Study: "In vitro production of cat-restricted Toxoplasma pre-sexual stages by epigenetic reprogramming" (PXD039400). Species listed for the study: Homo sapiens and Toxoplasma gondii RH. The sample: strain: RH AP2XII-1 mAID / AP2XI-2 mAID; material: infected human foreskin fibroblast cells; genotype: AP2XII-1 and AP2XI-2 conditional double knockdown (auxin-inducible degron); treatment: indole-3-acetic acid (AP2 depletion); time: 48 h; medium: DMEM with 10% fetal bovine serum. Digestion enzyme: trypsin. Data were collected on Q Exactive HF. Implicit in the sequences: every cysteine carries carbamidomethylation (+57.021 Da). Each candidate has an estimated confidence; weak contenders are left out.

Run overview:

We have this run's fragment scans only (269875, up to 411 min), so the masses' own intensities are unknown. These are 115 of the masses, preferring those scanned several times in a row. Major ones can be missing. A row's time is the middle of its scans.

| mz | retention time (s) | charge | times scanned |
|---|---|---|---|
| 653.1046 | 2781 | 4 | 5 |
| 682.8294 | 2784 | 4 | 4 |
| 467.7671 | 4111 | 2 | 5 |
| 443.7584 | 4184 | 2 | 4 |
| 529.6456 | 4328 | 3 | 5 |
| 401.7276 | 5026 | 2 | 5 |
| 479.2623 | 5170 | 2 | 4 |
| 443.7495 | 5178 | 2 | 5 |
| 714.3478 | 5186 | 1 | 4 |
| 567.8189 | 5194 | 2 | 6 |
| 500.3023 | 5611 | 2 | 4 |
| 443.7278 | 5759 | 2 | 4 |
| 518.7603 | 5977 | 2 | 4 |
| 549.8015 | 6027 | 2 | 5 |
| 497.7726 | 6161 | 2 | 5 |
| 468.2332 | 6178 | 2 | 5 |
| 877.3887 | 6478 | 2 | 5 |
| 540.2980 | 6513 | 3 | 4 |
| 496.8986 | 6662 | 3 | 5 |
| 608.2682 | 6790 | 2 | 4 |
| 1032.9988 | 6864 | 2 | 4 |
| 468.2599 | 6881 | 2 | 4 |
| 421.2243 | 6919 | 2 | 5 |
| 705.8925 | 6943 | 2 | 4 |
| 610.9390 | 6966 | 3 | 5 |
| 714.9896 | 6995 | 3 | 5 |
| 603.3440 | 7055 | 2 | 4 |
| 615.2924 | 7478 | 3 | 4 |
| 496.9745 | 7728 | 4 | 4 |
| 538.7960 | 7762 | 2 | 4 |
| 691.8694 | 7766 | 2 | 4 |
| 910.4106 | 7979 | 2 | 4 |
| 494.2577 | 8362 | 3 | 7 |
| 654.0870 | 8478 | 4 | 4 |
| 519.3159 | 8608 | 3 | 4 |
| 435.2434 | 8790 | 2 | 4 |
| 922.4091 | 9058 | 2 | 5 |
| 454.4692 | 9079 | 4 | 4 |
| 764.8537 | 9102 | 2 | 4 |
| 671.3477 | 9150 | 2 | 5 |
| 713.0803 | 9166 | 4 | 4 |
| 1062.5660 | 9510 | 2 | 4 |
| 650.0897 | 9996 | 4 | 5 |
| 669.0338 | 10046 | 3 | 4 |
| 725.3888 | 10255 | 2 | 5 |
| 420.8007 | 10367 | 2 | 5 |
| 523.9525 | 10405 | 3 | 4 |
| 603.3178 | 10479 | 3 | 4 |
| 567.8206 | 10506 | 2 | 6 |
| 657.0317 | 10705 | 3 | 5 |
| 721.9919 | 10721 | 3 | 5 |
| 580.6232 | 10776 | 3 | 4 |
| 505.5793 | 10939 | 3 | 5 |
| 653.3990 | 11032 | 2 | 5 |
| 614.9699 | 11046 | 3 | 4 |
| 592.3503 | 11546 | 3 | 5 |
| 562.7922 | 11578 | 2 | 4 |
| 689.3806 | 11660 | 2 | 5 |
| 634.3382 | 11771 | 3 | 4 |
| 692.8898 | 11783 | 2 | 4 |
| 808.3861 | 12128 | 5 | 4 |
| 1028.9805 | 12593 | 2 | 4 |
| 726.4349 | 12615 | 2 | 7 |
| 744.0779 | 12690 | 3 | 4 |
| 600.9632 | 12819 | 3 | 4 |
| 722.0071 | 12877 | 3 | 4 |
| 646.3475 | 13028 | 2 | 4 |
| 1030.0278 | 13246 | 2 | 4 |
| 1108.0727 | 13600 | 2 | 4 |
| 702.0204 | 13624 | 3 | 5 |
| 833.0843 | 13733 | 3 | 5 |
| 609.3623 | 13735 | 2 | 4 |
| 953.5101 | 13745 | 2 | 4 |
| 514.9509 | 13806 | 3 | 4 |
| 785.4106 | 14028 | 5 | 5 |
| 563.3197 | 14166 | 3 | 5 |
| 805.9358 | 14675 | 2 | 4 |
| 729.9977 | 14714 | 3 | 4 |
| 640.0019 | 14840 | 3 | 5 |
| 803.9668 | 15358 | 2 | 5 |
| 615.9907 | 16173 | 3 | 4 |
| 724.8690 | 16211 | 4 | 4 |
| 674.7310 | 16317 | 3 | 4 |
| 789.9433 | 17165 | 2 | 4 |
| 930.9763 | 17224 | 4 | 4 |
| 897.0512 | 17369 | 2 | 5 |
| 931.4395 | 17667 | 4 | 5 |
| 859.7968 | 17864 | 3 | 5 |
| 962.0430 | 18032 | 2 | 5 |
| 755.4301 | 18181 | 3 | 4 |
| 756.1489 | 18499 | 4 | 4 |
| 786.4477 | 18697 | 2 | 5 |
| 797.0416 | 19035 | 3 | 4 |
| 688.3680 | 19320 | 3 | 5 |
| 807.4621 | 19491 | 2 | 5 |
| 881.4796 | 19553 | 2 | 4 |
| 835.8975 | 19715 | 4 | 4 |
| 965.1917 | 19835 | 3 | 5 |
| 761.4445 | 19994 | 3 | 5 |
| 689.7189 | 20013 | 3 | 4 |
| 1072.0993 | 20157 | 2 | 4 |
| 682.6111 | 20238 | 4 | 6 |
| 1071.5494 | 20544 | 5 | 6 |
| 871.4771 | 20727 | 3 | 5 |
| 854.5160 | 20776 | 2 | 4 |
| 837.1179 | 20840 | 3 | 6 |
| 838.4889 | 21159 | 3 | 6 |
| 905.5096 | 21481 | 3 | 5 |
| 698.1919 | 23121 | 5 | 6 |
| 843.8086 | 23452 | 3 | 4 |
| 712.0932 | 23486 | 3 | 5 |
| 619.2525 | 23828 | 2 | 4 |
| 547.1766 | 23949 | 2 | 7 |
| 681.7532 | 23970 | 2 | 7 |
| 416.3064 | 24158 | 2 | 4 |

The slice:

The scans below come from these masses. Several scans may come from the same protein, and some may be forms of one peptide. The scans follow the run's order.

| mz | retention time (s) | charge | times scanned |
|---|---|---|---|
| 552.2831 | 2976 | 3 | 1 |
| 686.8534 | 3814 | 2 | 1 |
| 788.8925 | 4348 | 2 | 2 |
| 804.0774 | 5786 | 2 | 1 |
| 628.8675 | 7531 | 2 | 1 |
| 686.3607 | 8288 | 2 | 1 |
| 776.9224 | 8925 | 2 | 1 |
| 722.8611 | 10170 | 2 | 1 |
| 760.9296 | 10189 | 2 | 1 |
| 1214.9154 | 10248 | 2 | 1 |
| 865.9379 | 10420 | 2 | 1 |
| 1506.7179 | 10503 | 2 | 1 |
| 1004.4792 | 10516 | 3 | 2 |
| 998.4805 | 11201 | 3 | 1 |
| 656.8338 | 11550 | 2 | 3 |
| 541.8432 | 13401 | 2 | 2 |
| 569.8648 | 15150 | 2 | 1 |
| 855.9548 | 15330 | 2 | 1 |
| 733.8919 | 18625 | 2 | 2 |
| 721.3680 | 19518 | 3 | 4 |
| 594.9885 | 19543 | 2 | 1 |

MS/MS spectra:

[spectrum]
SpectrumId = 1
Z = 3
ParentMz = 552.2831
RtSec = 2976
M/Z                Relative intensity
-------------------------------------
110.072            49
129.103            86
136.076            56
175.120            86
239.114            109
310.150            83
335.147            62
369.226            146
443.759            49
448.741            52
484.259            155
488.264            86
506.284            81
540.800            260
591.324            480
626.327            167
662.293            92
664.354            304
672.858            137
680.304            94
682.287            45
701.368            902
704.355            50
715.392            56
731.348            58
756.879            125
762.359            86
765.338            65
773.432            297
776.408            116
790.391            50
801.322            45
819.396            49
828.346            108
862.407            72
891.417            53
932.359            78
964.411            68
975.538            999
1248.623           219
Peak labels:
m/z 975.538: y9+
m/z 664.354: y6+
m/z 1248.623: y12+
m/z 369.226: y3+
m/z 239.114: b2+
m/z 680.304: b7+
m/z 662.293: b7-H2O+
m/z 175.120: y1+
m/z 488.264: y9++
m/z 310.150: b3+
m/z 506.284: y4+
m/z 110.072: H immonium
Sequence: THAPDGTPTLSAHPPR
Match probability: 0.99

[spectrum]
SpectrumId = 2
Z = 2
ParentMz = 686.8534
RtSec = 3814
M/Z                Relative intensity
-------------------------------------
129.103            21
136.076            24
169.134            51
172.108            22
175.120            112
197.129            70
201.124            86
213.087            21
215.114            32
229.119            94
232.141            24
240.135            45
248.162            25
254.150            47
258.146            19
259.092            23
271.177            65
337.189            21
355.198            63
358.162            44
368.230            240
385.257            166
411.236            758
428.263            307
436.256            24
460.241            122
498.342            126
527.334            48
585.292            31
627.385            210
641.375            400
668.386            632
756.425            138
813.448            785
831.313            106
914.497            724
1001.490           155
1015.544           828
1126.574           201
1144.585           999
Peak labels:
m/z 1144.585: y10+
m/z 1015.544: y9+
m/z 813.448: y7+
m/z 914.497: y8+
m/z 368.230: y3-NH3+
m/z 627.385: y5+
m/z 1126.574: y10-H2O+
m/z 385.257: y3+
m/z 756.425: y6+
m/z 498.342: y4+
m/z 175.120: y1+
m/z 229.119: b2+
m/z 201.124: a2+
m/z 271.177: y2-NH3+
m/z 358.162: b3+
m/z 259.092: internal-EE
Sequence: VEETTGEELPLR
Match probability: 0.99

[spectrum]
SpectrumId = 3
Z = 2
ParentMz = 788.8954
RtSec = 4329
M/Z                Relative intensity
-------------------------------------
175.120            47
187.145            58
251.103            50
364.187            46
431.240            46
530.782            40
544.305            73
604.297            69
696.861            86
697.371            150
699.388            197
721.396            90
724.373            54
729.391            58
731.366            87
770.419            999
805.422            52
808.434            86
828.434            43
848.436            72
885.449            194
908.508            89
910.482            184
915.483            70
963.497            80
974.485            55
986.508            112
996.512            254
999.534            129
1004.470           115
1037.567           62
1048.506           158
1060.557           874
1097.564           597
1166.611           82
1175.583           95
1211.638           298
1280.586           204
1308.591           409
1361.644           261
Peak labels:
m/z 1060.557: y9+
m/z 1361.644: y12+
m/z 1175.583: y10+
m/z 721.396: y6+
m/z 963.497: y8+
m/z 187.145: a2+
m/z 175.120: y1+
m/z 530.782: y9++
Sequence: TIADDPNQNVVSFR as its M+1 isotope
Match probability: 0.90

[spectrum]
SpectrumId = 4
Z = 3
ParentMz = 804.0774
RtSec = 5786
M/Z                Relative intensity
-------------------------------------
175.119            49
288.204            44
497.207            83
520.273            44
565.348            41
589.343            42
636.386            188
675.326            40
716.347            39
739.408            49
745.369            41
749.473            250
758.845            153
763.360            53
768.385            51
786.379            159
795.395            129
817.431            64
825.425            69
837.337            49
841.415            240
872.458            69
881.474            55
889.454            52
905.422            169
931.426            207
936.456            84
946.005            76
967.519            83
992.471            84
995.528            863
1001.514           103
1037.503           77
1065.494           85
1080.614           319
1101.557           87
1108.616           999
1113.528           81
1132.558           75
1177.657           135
Peak labels:
m/z 749.473: y7+
m/z 931.426: b8+
m/z 636.386: y6+
m/z 872.458: y16-H2O++
m/z 881.474: y16++
m/z 739.408: y14++
m/z 565.348: y5+
Sequence: TDSSQQQRPAADTCIIAALHPK as its M+2 isotope
Match probability: 0.90

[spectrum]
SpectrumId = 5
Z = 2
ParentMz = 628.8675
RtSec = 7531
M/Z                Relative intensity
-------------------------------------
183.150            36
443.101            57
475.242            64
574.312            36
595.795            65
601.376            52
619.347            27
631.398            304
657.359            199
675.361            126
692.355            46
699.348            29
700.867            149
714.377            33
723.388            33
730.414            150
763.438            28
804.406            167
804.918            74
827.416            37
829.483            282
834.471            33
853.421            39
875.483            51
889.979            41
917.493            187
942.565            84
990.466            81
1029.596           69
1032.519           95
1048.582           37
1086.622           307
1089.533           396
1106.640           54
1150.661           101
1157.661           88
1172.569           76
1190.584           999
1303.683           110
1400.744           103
Peak labels:
m/z 1086.622: y10+
m/z 829.483: y7+
m/z 730.414: y6+
m/z 1157.661: y11+
m/z 942.565: y8+
m/z 1029.596: y9+
m/z 601.376: y5+
Sequence: VAGSIVEAEILR
Match probability: 0.99
Further peaks fit a co-eluting peptide: ATISNPITGDLETVHYR (3+, m/z 629.66): y3+ 475.242, y4+ 574.312, y5+ 675.361, y6+ 804.406, y7+ 917.493, y8+ 1032.519, y9+ 1089.533, y10+ 1190.584

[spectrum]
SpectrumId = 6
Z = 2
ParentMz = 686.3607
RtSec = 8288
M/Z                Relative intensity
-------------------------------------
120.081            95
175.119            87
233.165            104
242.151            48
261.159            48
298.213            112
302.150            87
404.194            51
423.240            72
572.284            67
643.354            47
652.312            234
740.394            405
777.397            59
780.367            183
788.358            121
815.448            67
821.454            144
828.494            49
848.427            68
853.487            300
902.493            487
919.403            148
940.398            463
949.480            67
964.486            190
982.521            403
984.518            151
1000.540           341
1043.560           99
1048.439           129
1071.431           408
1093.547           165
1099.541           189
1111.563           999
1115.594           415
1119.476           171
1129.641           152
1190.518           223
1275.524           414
Peak labels:
m/z 1111.563: y9+
m/z 740.394: y6+
m/z 982.521: y8+
m/z 853.487: y7+
m/z 1093.547: y9-H2O+
m/z 233.165: a2+
m/z 120.081: F immonium
m/z 175.119: y1+
m/z 261.159: b2+
Sequence: FLEEISYTTLR
Match probability: 0.99

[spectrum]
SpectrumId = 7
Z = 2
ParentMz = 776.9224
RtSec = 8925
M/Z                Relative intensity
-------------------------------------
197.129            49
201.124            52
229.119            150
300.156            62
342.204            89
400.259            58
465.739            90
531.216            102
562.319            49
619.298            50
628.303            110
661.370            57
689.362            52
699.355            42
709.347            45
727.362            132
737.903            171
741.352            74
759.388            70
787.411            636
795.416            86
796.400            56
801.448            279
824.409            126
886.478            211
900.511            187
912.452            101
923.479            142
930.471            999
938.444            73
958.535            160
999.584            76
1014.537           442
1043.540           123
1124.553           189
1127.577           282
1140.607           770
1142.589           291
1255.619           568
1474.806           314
Peak labels:
m/z 930.471: y8+
m/z 1140.607: y10+
m/z 229.119: b2+
m/z 912.452: y8-H2O+
m/z 465.739: y8++
m/z 342.204: b3+
m/z 400.259: y4+
m/z 201.124: a2+
Sequence: VELAPLPSW(+31.99)QPVGK
Match probability: 0.35

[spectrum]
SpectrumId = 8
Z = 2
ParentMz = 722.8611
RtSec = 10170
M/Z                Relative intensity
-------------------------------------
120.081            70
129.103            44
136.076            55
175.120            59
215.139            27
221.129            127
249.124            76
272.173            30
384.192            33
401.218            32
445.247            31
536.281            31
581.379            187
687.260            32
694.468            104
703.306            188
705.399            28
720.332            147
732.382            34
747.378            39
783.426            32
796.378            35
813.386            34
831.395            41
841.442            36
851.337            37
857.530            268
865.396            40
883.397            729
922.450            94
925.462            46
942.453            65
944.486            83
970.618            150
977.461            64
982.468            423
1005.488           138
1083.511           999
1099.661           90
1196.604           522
Peak labels:
m/z 1083.511: y8+
m/z 883.397: y6+
m/z 1196.604: y9+
m/z 982.468: y7+
m/z 703.306: y5-NH3+
m/z 720.332: y5+
m/z 221.129: a2+
m/z 249.124: b2+
m/z 120.081: F immonium
m/z 175.120: y1+
m/z 136.076: Y immonium
m/z 925.462: b7-H2O+
m/z 865.396: y6-H2O+
m/z 384.192: y3-NH3+
m/z 401.218: y3+
m/z 445.247: b4-H2O+
m/z 215.139: internal-LT
Sequence: TFLTVYW(+31.99)TPER
Match probability: 0.90

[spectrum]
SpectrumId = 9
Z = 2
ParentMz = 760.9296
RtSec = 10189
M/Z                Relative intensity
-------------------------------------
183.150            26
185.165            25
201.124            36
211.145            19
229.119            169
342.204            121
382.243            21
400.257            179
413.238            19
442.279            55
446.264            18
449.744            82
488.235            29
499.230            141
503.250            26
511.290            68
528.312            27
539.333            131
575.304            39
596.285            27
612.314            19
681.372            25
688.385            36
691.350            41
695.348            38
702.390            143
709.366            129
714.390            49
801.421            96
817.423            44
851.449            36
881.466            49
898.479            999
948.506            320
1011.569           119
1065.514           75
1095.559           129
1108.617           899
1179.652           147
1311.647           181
Peak labels:
m/z 898.479: y8+
m/z 1108.617: y10+
m/z 400.257: y4+
m/z 229.119: b2+
m/z 1179.652: y11+
m/z 702.390: y13-H2O++
m/z 499.230: internal-PSWQ
m/z 709.366: internal-PLPSWQ
m/z 342.204: b3+
m/z 1011.569: y9+
m/z 801.421: y7+
m/z 449.744: y8++
m/z 511.290: y5-NH3+
m/z 714.390: y6+
m/z 695.348: internal-PSWQPV
m/z 201.124: a2+
m/z 596.285: internal-PSWQP
m/z 528.312: y5+
m/z 183.150: internal-PL-CO
m/z 382.243: y4-H2O+
m/z 211.145: internal-PL
m/z 413.238: b4+
Sequence: VELAPLPSWQPVGK
Match probability: 0.99

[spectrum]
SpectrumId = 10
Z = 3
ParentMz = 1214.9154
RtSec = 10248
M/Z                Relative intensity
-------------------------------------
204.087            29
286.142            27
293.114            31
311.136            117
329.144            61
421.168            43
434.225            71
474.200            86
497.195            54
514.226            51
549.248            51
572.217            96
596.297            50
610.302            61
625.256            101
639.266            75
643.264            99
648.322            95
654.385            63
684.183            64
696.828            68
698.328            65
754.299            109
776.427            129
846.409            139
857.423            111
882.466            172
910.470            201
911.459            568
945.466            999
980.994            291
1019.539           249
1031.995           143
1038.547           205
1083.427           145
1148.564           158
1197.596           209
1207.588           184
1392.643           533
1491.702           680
Peak labels:
m/z 945.466: y18++
m/z 1491.702: y14+
m/z 1392.643: y13+
m/z 980.994: y19++
m/z 1019.539: y10+
m/z 1148.564: y11+
m/z 846.409: y16++
m/z 776.427: y7+
m/z 311.136: b3-H2O+
m/z 648.322: y6+
m/z 474.200: b4-H2O+
m/z 434.225: y4+
m/z 696.828: y13++
m/z 329.144: b3+
m/z 549.248: y5+
m/z 421.168: internal-QYE
m/z 293.114: internal-YE
Sequence: EAQYEQQDGNVFAVTAPTSIVDEESGVKVDGTEK as its M+2 isotope
Match probability: 0.85

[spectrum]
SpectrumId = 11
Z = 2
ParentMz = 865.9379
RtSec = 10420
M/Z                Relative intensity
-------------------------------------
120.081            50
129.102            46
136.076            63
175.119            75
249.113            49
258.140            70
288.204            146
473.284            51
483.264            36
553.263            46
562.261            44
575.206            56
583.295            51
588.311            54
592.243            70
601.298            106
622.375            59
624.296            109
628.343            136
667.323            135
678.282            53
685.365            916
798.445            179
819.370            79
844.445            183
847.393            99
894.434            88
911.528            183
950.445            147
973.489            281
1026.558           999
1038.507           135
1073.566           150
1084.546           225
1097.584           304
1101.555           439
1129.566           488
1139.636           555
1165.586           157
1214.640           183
Peak labels:
m/z 1026.558: y9+
m/z 685.365: y6+
m/z 1139.636: y10+
m/z 911.528: y8+
m/z 798.445: y7+
m/z 288.204: y2+
m/z 175.119: y1+
m/z 592.243: b5+
m/z 575.206: b5-NH3+
m/z 588.311: y5+
m/z 120.081: F immonium
Sequence: SFDNQIDLLPANDLR
Match probability: 0.99

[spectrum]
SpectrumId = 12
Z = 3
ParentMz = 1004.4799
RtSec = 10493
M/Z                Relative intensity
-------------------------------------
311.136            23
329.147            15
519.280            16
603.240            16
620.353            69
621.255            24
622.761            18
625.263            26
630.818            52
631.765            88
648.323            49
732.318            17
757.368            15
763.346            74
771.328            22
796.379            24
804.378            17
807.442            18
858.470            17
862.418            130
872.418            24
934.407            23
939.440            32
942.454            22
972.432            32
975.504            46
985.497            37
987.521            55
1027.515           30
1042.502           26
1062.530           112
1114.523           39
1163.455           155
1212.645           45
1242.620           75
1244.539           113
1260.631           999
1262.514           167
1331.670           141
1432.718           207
Peak labels:
m/z 1260.631: y12+
m/z 1432.718: y14+
m/z 1262.514: b11+
m/z 1163.455: b10+
m/z 1331.670: y13+
m/z 862.418: y8+
m/z 1244.539: b11-H2O+
m/z 1062.530: y10+
m/z 1242.620: y12-H2O+
m/z 763.346: y7+
m/z 630.818: y12++
m/z 648.323: y6+
m/z 975.504: y9+
m/z 621.255: b5+
m/z 311.136: b3-H2O+
m/z 603.240: b5-H2O+
m/z 519.280: y5+
m/z 329.147: b3+
Sequence: EAQYEQQDGNVFAVTAPTSIVDEESGVK
Match probability: 0.90

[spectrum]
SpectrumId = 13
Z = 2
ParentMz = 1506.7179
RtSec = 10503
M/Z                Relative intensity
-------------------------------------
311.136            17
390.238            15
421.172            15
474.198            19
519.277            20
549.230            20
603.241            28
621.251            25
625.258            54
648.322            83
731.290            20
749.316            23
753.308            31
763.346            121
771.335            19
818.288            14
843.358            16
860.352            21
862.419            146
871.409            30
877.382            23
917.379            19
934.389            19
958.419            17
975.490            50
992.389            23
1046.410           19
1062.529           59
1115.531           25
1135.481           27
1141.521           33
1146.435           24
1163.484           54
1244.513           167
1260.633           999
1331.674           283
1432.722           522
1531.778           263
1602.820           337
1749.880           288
Peak labels:
m/z 1260.633: y12+
m/z 1432.722: y14+
m/z 1602.820: y16+
m/z 1749.880: y17+
m/z 1331.674: y13+
m/z 1531.778: y15+
m/z 1244.513: b11-H2O+
m/z 862.419: y8+
m/z 763.346: y7+
m/z 648.322: y6+
m/z 1062.529: y10+
m/z 975.490: y9+
m/z 603.241: b5-H2O+
m/z 621.251: b5+
m/z 1146.435: b10-NH3+
m/z 749.316: b6+
m/z 877.382: b7+
m/z 992.389: b8+
m/z 860.352: b7-NH3+
m/z 519.277: y5+
m/z 731.290: b6-H2O+
m/z 549.230: internal-QYEQ
m/z 474.198: b4-H2O+
m/z 311.136: b3-H2O+
m/z 421.172: internal-QYE
m/z 390.238: y4+
Sequence: EAQYEQQDGNVFAVTAPTSIVDEESGVK as its M+1 isotope
Match probability: 0.98

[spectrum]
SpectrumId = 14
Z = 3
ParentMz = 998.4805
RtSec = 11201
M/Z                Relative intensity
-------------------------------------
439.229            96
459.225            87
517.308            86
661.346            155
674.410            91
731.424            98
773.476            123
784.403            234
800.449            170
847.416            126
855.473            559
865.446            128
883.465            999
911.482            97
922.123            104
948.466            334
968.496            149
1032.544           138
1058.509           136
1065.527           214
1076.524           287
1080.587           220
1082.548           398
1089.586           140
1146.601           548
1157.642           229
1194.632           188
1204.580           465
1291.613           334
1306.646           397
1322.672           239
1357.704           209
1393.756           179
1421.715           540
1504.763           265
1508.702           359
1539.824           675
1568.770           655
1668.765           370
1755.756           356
Peak labels:
m/z 1146.601: y10+
m/z 1306.646: y11+
m/z 1668.765: y14+
m/z 1508.702: y13+
m/z 1755.756: y15+
m/z 1089.586: y9+
m/z 773.476: y6+
m/z 674.410: y5+
Sequence: TTGEELPLRLQSCSDCGGCVVCLILR
Match probability: 0.90

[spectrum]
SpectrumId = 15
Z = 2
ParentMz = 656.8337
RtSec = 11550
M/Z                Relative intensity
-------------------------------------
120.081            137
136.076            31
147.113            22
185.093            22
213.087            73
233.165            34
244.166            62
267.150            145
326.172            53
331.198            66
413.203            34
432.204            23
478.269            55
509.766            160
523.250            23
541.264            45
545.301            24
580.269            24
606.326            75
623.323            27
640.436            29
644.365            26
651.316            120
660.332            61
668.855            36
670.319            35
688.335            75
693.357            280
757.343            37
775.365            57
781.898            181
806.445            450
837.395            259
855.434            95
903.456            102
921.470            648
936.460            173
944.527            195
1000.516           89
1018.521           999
Peak labels:
m/z 1018.521: y9+
m/z 921.470: y8+
m/z 806.445: y7+
m/z 693.357: y6+
m/z 509.766: y9++
m/z 267.150: a2+
m/z 120.081: F immonium
m/z 903.456: y8-H2O+
m/z 1000.516: y9-H2O+
m/z 688.335: internal-PDLSQF
m/z 606.326: y5+
m/z 213.087: internal-PD
m/z 331.198: y3+
m/z 244.166: y2+
m/z 478.269: y4+
m/z 326.172: internal-PDL
m/z 541.264: internal-PDLSQ
m/z 413.203: internal-PDLS
m/z 185.093: internal-SP
m/z 147.113: y1+
Sequence: FFPDLSQFSPK
Match probability: 0.99

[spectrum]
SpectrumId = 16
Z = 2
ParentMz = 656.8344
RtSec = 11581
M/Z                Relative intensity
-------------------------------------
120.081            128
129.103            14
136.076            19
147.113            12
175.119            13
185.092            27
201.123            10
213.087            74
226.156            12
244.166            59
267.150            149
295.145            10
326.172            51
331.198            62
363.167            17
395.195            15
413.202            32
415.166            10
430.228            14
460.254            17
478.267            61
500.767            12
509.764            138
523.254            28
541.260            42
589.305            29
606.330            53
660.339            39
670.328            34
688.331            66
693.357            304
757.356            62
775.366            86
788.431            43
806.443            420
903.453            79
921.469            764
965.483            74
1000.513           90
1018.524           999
Same precursor as scan 15. Recurring here: scan 15's y3+, y4+, y5+, y6+, y7+, y8+, y9+ and y9++.
Peak labels:
m/z 1018.524: y9+
m/z 921.469: y8+
m/z 806.443: y7+
m/z 693.357: y6+
m/z 267.150: a2+
m/z 509.764: y9++
m/z 120.081: F immonium
m/z 1000.513: y9-H2O+
m/z 903.453: y8-H2O+
m/z 213.087: internal-PD
m/z 688.331: internal-PDLSQF
m/z 331.198: y3+
m/z 478.267: y4+
m/z 244.166: y2+
m/z 606.330: y5+
m/z 326.172: internal-PDL
m/z 788.431: y7-H2O+
m/z 541.260: internal-PDLSQ
m/z 413.202: internal-PDLS
m/z 589.305: y5-NH3+
m/z 185.092: internal-SP
m/z 363.167: internal-SQF
m/z 460.254: y4-H2O+
m/z 129.103: y1-H2O+
m/z 226.156: y2-H2O+
m/z 147.113: y1+
m/z 295.145: b2+
m/z 201.123: internal-LS
Sequence: FFPDLSQFSPK
Match probability: 0.99

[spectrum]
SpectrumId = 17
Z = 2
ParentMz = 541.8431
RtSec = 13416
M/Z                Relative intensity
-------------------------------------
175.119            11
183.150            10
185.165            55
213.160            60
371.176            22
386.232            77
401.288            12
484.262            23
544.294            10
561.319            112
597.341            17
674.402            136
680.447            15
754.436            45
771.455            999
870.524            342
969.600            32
Peak labels:
m/z 771.455: y6+
m/z 870.524: y7+
m/z 674.402: y5+
m/z 561.319: y4+
m/z 386.232: y6++
m/z 213.160: b2+
m/z 185.165: a2+
m/z 754.436: y6-NH3+
m/z 969.600: y8+
m/z 484.262: internal-PLCL
m/z 371.176: internal-PLC
m/z 597.341: internal-PLCLL
m/z 401.288: y3+
m/z 175.119: y1+
m/z 544.294: y4-NH3+
Sequence: LVVPLCLLR
Match probability: 0.99

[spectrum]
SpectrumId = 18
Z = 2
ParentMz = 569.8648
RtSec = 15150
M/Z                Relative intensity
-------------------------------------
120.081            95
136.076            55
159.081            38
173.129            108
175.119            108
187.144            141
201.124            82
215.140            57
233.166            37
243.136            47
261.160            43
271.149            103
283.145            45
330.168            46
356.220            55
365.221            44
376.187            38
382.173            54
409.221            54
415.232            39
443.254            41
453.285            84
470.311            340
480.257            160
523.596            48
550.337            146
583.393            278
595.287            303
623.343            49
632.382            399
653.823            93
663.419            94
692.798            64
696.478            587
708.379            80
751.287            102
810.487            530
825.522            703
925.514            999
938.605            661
Peak labels:
m/z 825.522: y7+
m/z 938.605: y8+
m/z 696.478: y6+
m/z 470.311: y4+
m/z 583.393: y5+
m/z 173.129: a2+
m/z 175.119: y1+
m/z 453.285: y4-NH3+
m/z 201.124: b2+
m/z 215.140: internal-LE-CO
m/z 356.220: internal-LLE
m/z 243.136: internal-LE
m/z 443.254: b4+
Sequence: SLLELIPVVR
Match probability: 0.99

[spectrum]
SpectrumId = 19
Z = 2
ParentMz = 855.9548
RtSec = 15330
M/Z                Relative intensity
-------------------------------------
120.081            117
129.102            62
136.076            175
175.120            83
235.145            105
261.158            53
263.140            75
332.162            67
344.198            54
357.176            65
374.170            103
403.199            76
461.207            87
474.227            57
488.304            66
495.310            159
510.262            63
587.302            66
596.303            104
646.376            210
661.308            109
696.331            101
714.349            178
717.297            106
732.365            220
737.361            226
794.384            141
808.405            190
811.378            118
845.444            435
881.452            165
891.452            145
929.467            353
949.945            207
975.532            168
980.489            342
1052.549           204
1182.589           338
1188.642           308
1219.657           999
Peak labels:
m/z 1219.657: y11+
m/z 646.376: y6+
m/z 136.076: Y immonium
m/z 975.532: y9+
m/z 120.081: F immonium
m/z 235.145: a2+
m/z 374.170: internal-PFE
m/z 403.199: b4-H2O+
m/z 263.140: b2+
m/z 332.162: b3-H2O+
m/z 488.304: y4+
m/z 129.102: y1-H2O+
m/z 474.227: b5-H2O+
Sequence: YVSAAPFESLSAIIDK
Match probability: 0.90

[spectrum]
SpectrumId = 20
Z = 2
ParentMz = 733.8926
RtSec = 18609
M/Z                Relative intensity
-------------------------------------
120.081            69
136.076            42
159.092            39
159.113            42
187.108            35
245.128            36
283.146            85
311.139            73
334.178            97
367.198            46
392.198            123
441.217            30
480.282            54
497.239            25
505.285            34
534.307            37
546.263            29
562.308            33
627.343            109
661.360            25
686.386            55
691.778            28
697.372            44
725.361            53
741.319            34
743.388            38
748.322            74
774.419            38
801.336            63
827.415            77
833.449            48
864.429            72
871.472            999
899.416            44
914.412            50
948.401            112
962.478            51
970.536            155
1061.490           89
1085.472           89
Peak labels:
m/z 871.472: y7+
m/z 970.536: y8+
m/z 392.198: internal-PFF
m/z 334.178: b3+
m/z 283.146: internal-FY-CO
m/z 311.139: internal-FY
m/z 120.081: F immonium
m/z 480.282: y4+
m/z 725.361: internal-PFFLGY
m/z 367.198: y3+
m/z 159.113: a2+
m/z 136.076: Y immonium
m/z 774.419: y6+
m/z 245.128: internal-PF
m/z 187.108: b2+
m/z 497.239: b4+
Sequence: SVFYVPFFLGYK
Match probability: 0.99

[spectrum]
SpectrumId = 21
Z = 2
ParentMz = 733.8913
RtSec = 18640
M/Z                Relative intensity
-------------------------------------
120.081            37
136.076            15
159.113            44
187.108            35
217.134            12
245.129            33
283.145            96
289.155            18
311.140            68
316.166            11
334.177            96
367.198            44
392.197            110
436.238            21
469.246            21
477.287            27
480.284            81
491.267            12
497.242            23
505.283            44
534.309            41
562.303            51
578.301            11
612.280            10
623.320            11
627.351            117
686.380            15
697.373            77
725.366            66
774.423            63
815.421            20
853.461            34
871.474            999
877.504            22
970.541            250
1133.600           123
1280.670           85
The same precursor as scan 20. The peaks in common include that scan's b2+, b3+, b4+, y3+, y4+, y6+, y7+ and y8+.
Peak labels:
m/z 871.474: y7+
m/z 970.541: y8+
m/z 1133.600: y9+
m/z 627.351: y5+
m/z 392.197: internal-PFF
m/z 334.177: b3+
m/z 283.145: internal-FY-CO
m/z 1280.670: y10+
m/z 480.284: y4+
m/z 311.140: internal-FY
m/z 725.366: internal-PFFLGY
m/z 774.423: y6+
m/z 562.303: internal-PFFLG
m/z 159.113: a2+
m/z 367.198: y3+
m/z 505.283: internal-PFFL
m/z 120.081: F immonium
m/z 187.108: b2+
m/z 245.129: internal-PF
m/z 497.242: b4+
m/z 469.246: a4+
m/z 436.238: y7++
m/z 136.076: Y immonium
m/z 491.267: internal-VPFF
m/z 217.134: internal-PF-CO
m/z 578.301: b5-H2O+
m/z 316.166: b3-H2O+
Sequence: SVFYVPFFLGYK
Match probability: 0.99

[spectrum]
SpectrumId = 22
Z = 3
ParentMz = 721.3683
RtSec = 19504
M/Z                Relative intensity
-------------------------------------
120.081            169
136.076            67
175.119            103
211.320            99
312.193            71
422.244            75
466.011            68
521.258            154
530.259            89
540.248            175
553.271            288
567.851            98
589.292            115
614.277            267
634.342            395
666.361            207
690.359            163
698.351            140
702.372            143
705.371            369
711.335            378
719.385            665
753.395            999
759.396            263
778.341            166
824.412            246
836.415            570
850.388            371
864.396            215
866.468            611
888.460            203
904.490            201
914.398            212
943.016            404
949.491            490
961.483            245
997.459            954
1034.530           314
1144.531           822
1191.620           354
Peak labels:
m/z 836.415: y7+
m/z 949.491: y8+
m/z 634.342: y5+
m/z 850.388: b7-NH3+
m/z 705.371: y6+
m/z 1191.620: y10+
m/z 540.248: b9-H2O++
m/z 521.258: y4+
m/z 175.119: y1+
Sequence: QLLDEMHTEIIMALMNTR as its M+3 isotope
Match probability: 0.90

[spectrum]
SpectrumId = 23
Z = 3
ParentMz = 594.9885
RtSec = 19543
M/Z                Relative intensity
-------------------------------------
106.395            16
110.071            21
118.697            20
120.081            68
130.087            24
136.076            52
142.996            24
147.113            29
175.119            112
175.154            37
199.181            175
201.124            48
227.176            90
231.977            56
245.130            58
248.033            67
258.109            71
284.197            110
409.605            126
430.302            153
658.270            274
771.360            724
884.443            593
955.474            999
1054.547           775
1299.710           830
Peak labels:
m/z 955.474: y8+
m/z 1054.547: y9+
m/z 771.360: y6+
m/z 884.443: y7+
m/z 658.270: y5+
m/z 199.181: a2+
m/z 175.119: y1+
m/z 284.197: internal-LVA
m/z 227.176: b2+
m/z 258.109: internal-EQ
m/z 245.130: internal-ML
m/z 110.071: H immonium
Sequence: LIEQMLVAILHACDR as its M+1 isotope
Match probability: 0.99

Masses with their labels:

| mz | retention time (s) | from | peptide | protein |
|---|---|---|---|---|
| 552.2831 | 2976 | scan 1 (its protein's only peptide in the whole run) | THAPDGTPTLSAHPPR | Nucleolar protein 10 (B9PRV3) (rests on one peptide) |
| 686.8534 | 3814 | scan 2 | VEETTGEELPLR | Uncharacterized protein (A0A125YWI3) |
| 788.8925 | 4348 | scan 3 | TIADDPNQNVVSFR as its M+1 isotope | Uncharacterized protein (A0A0F7V4E9) |
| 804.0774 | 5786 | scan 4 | TDSSQQQRPAADTCIIAALHPK as its M+2 isotope | Uncharacterized protein (A0A125YWI3) |
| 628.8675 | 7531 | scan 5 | VAGSIVEAEILR | Uncharacterized protein (A0A0F7V4E9) |
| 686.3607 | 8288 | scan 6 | FLEEISYTTLR | Uncharacterized protein (A0A0F7V4E9) |
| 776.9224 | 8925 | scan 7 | VELAPLPSW(+31.99)QPVGK (only a guess) | ICAM1, if the peptide is right |
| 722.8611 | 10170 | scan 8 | TFLTVYW(+31.99)TPER | ICAM1 |
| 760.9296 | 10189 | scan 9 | VELAPLPSWQPVGK | ICAM1 |
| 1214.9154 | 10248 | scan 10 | EAQYEQQDGNVFAVTAPTSIVDEESGVKVDGTEK as its M+2 isotope | Adenosine transporter (A0A0F7USU4) |
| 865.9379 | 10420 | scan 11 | SFDNQIDLLPANDLR | Uncharacterized protein (A0A0F7V4E9) |
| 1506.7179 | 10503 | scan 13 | EAQYEQQDGNVFAVTAPTSIVDEESGVK as its M+1 isotope | Adenosine transporter (A0A0F7USU4) |
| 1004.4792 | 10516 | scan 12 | EAQYEQQDGNVFAVTAPTSIVDEESGVK | Adenosine transporter (A0A0F7USU4) |
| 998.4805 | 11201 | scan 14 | TTGEELPLRLQSCSDCGGCVVCLILR | Uncharacterized protein (A0A125YWI3) |
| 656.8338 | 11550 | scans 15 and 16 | FFPDLSQFSPK | Adenosine transporter (A0A0F7USU4) |
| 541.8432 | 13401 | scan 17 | LVVPLCLLR | Adenosine transporter (A0A0F7USU4) |
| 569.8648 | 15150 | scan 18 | SLLELIPVVR | Uncharacterized protein (A0A0F7V4E9) |
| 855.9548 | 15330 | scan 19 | YVSAAPFESLSAIIDK | Uncharacterized protein (A0A0F7V4E9) |
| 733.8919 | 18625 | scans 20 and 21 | SVFYVPFFLGYK | Adenosine transporter (A0A0F7USU4) |
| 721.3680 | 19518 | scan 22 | QLLDEMHTEIIMALMNTR as its M+3 isotope | Uncharacterized protein (A0A125YWI3) |
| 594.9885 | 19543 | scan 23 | LIEQMLVAILHACDR as its M+1 isotope | Uncharacterized protein (A0A0F7V4E9) |

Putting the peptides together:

- Scans 2, 4, 14 and 22: 4 peptides of Uncharacterized protein (TGVEG_228770, A0A125YWI3, Toxoplasma gondii). These scans cover residues 270-287 and 290-340 of its 542 residues.
- Scans 3, 5, 6, 11, 18, 19 and 23: 7 peptides of Uncharacterized protein (BN1205_086480, A0A0F7V4E9, Toxoplasma gondii). These scans cover residues 711-724, 828-842, 1491-1501, 1783-1797, 1968-1983, 2030-2041 and 3817-3826 of its 4638 residues.
- Scans 8 and 9: 2 peptides of Intercellular adhesion molecule 1 (ICAM1, P05362, Homo sapiens). These scans cover residues 105-129 of its 532 residues. Scan 7 may belong here too.
- Scans 10, 12, 13, 15, 16, 17, 20 and 21: 5 peptides of Adenosine transporter (BN1205_104230, A0A0F7USU4, Toxoplasma gondii). These scans cover residues 257-290, 352-362 and 373-393 of its 462 residues.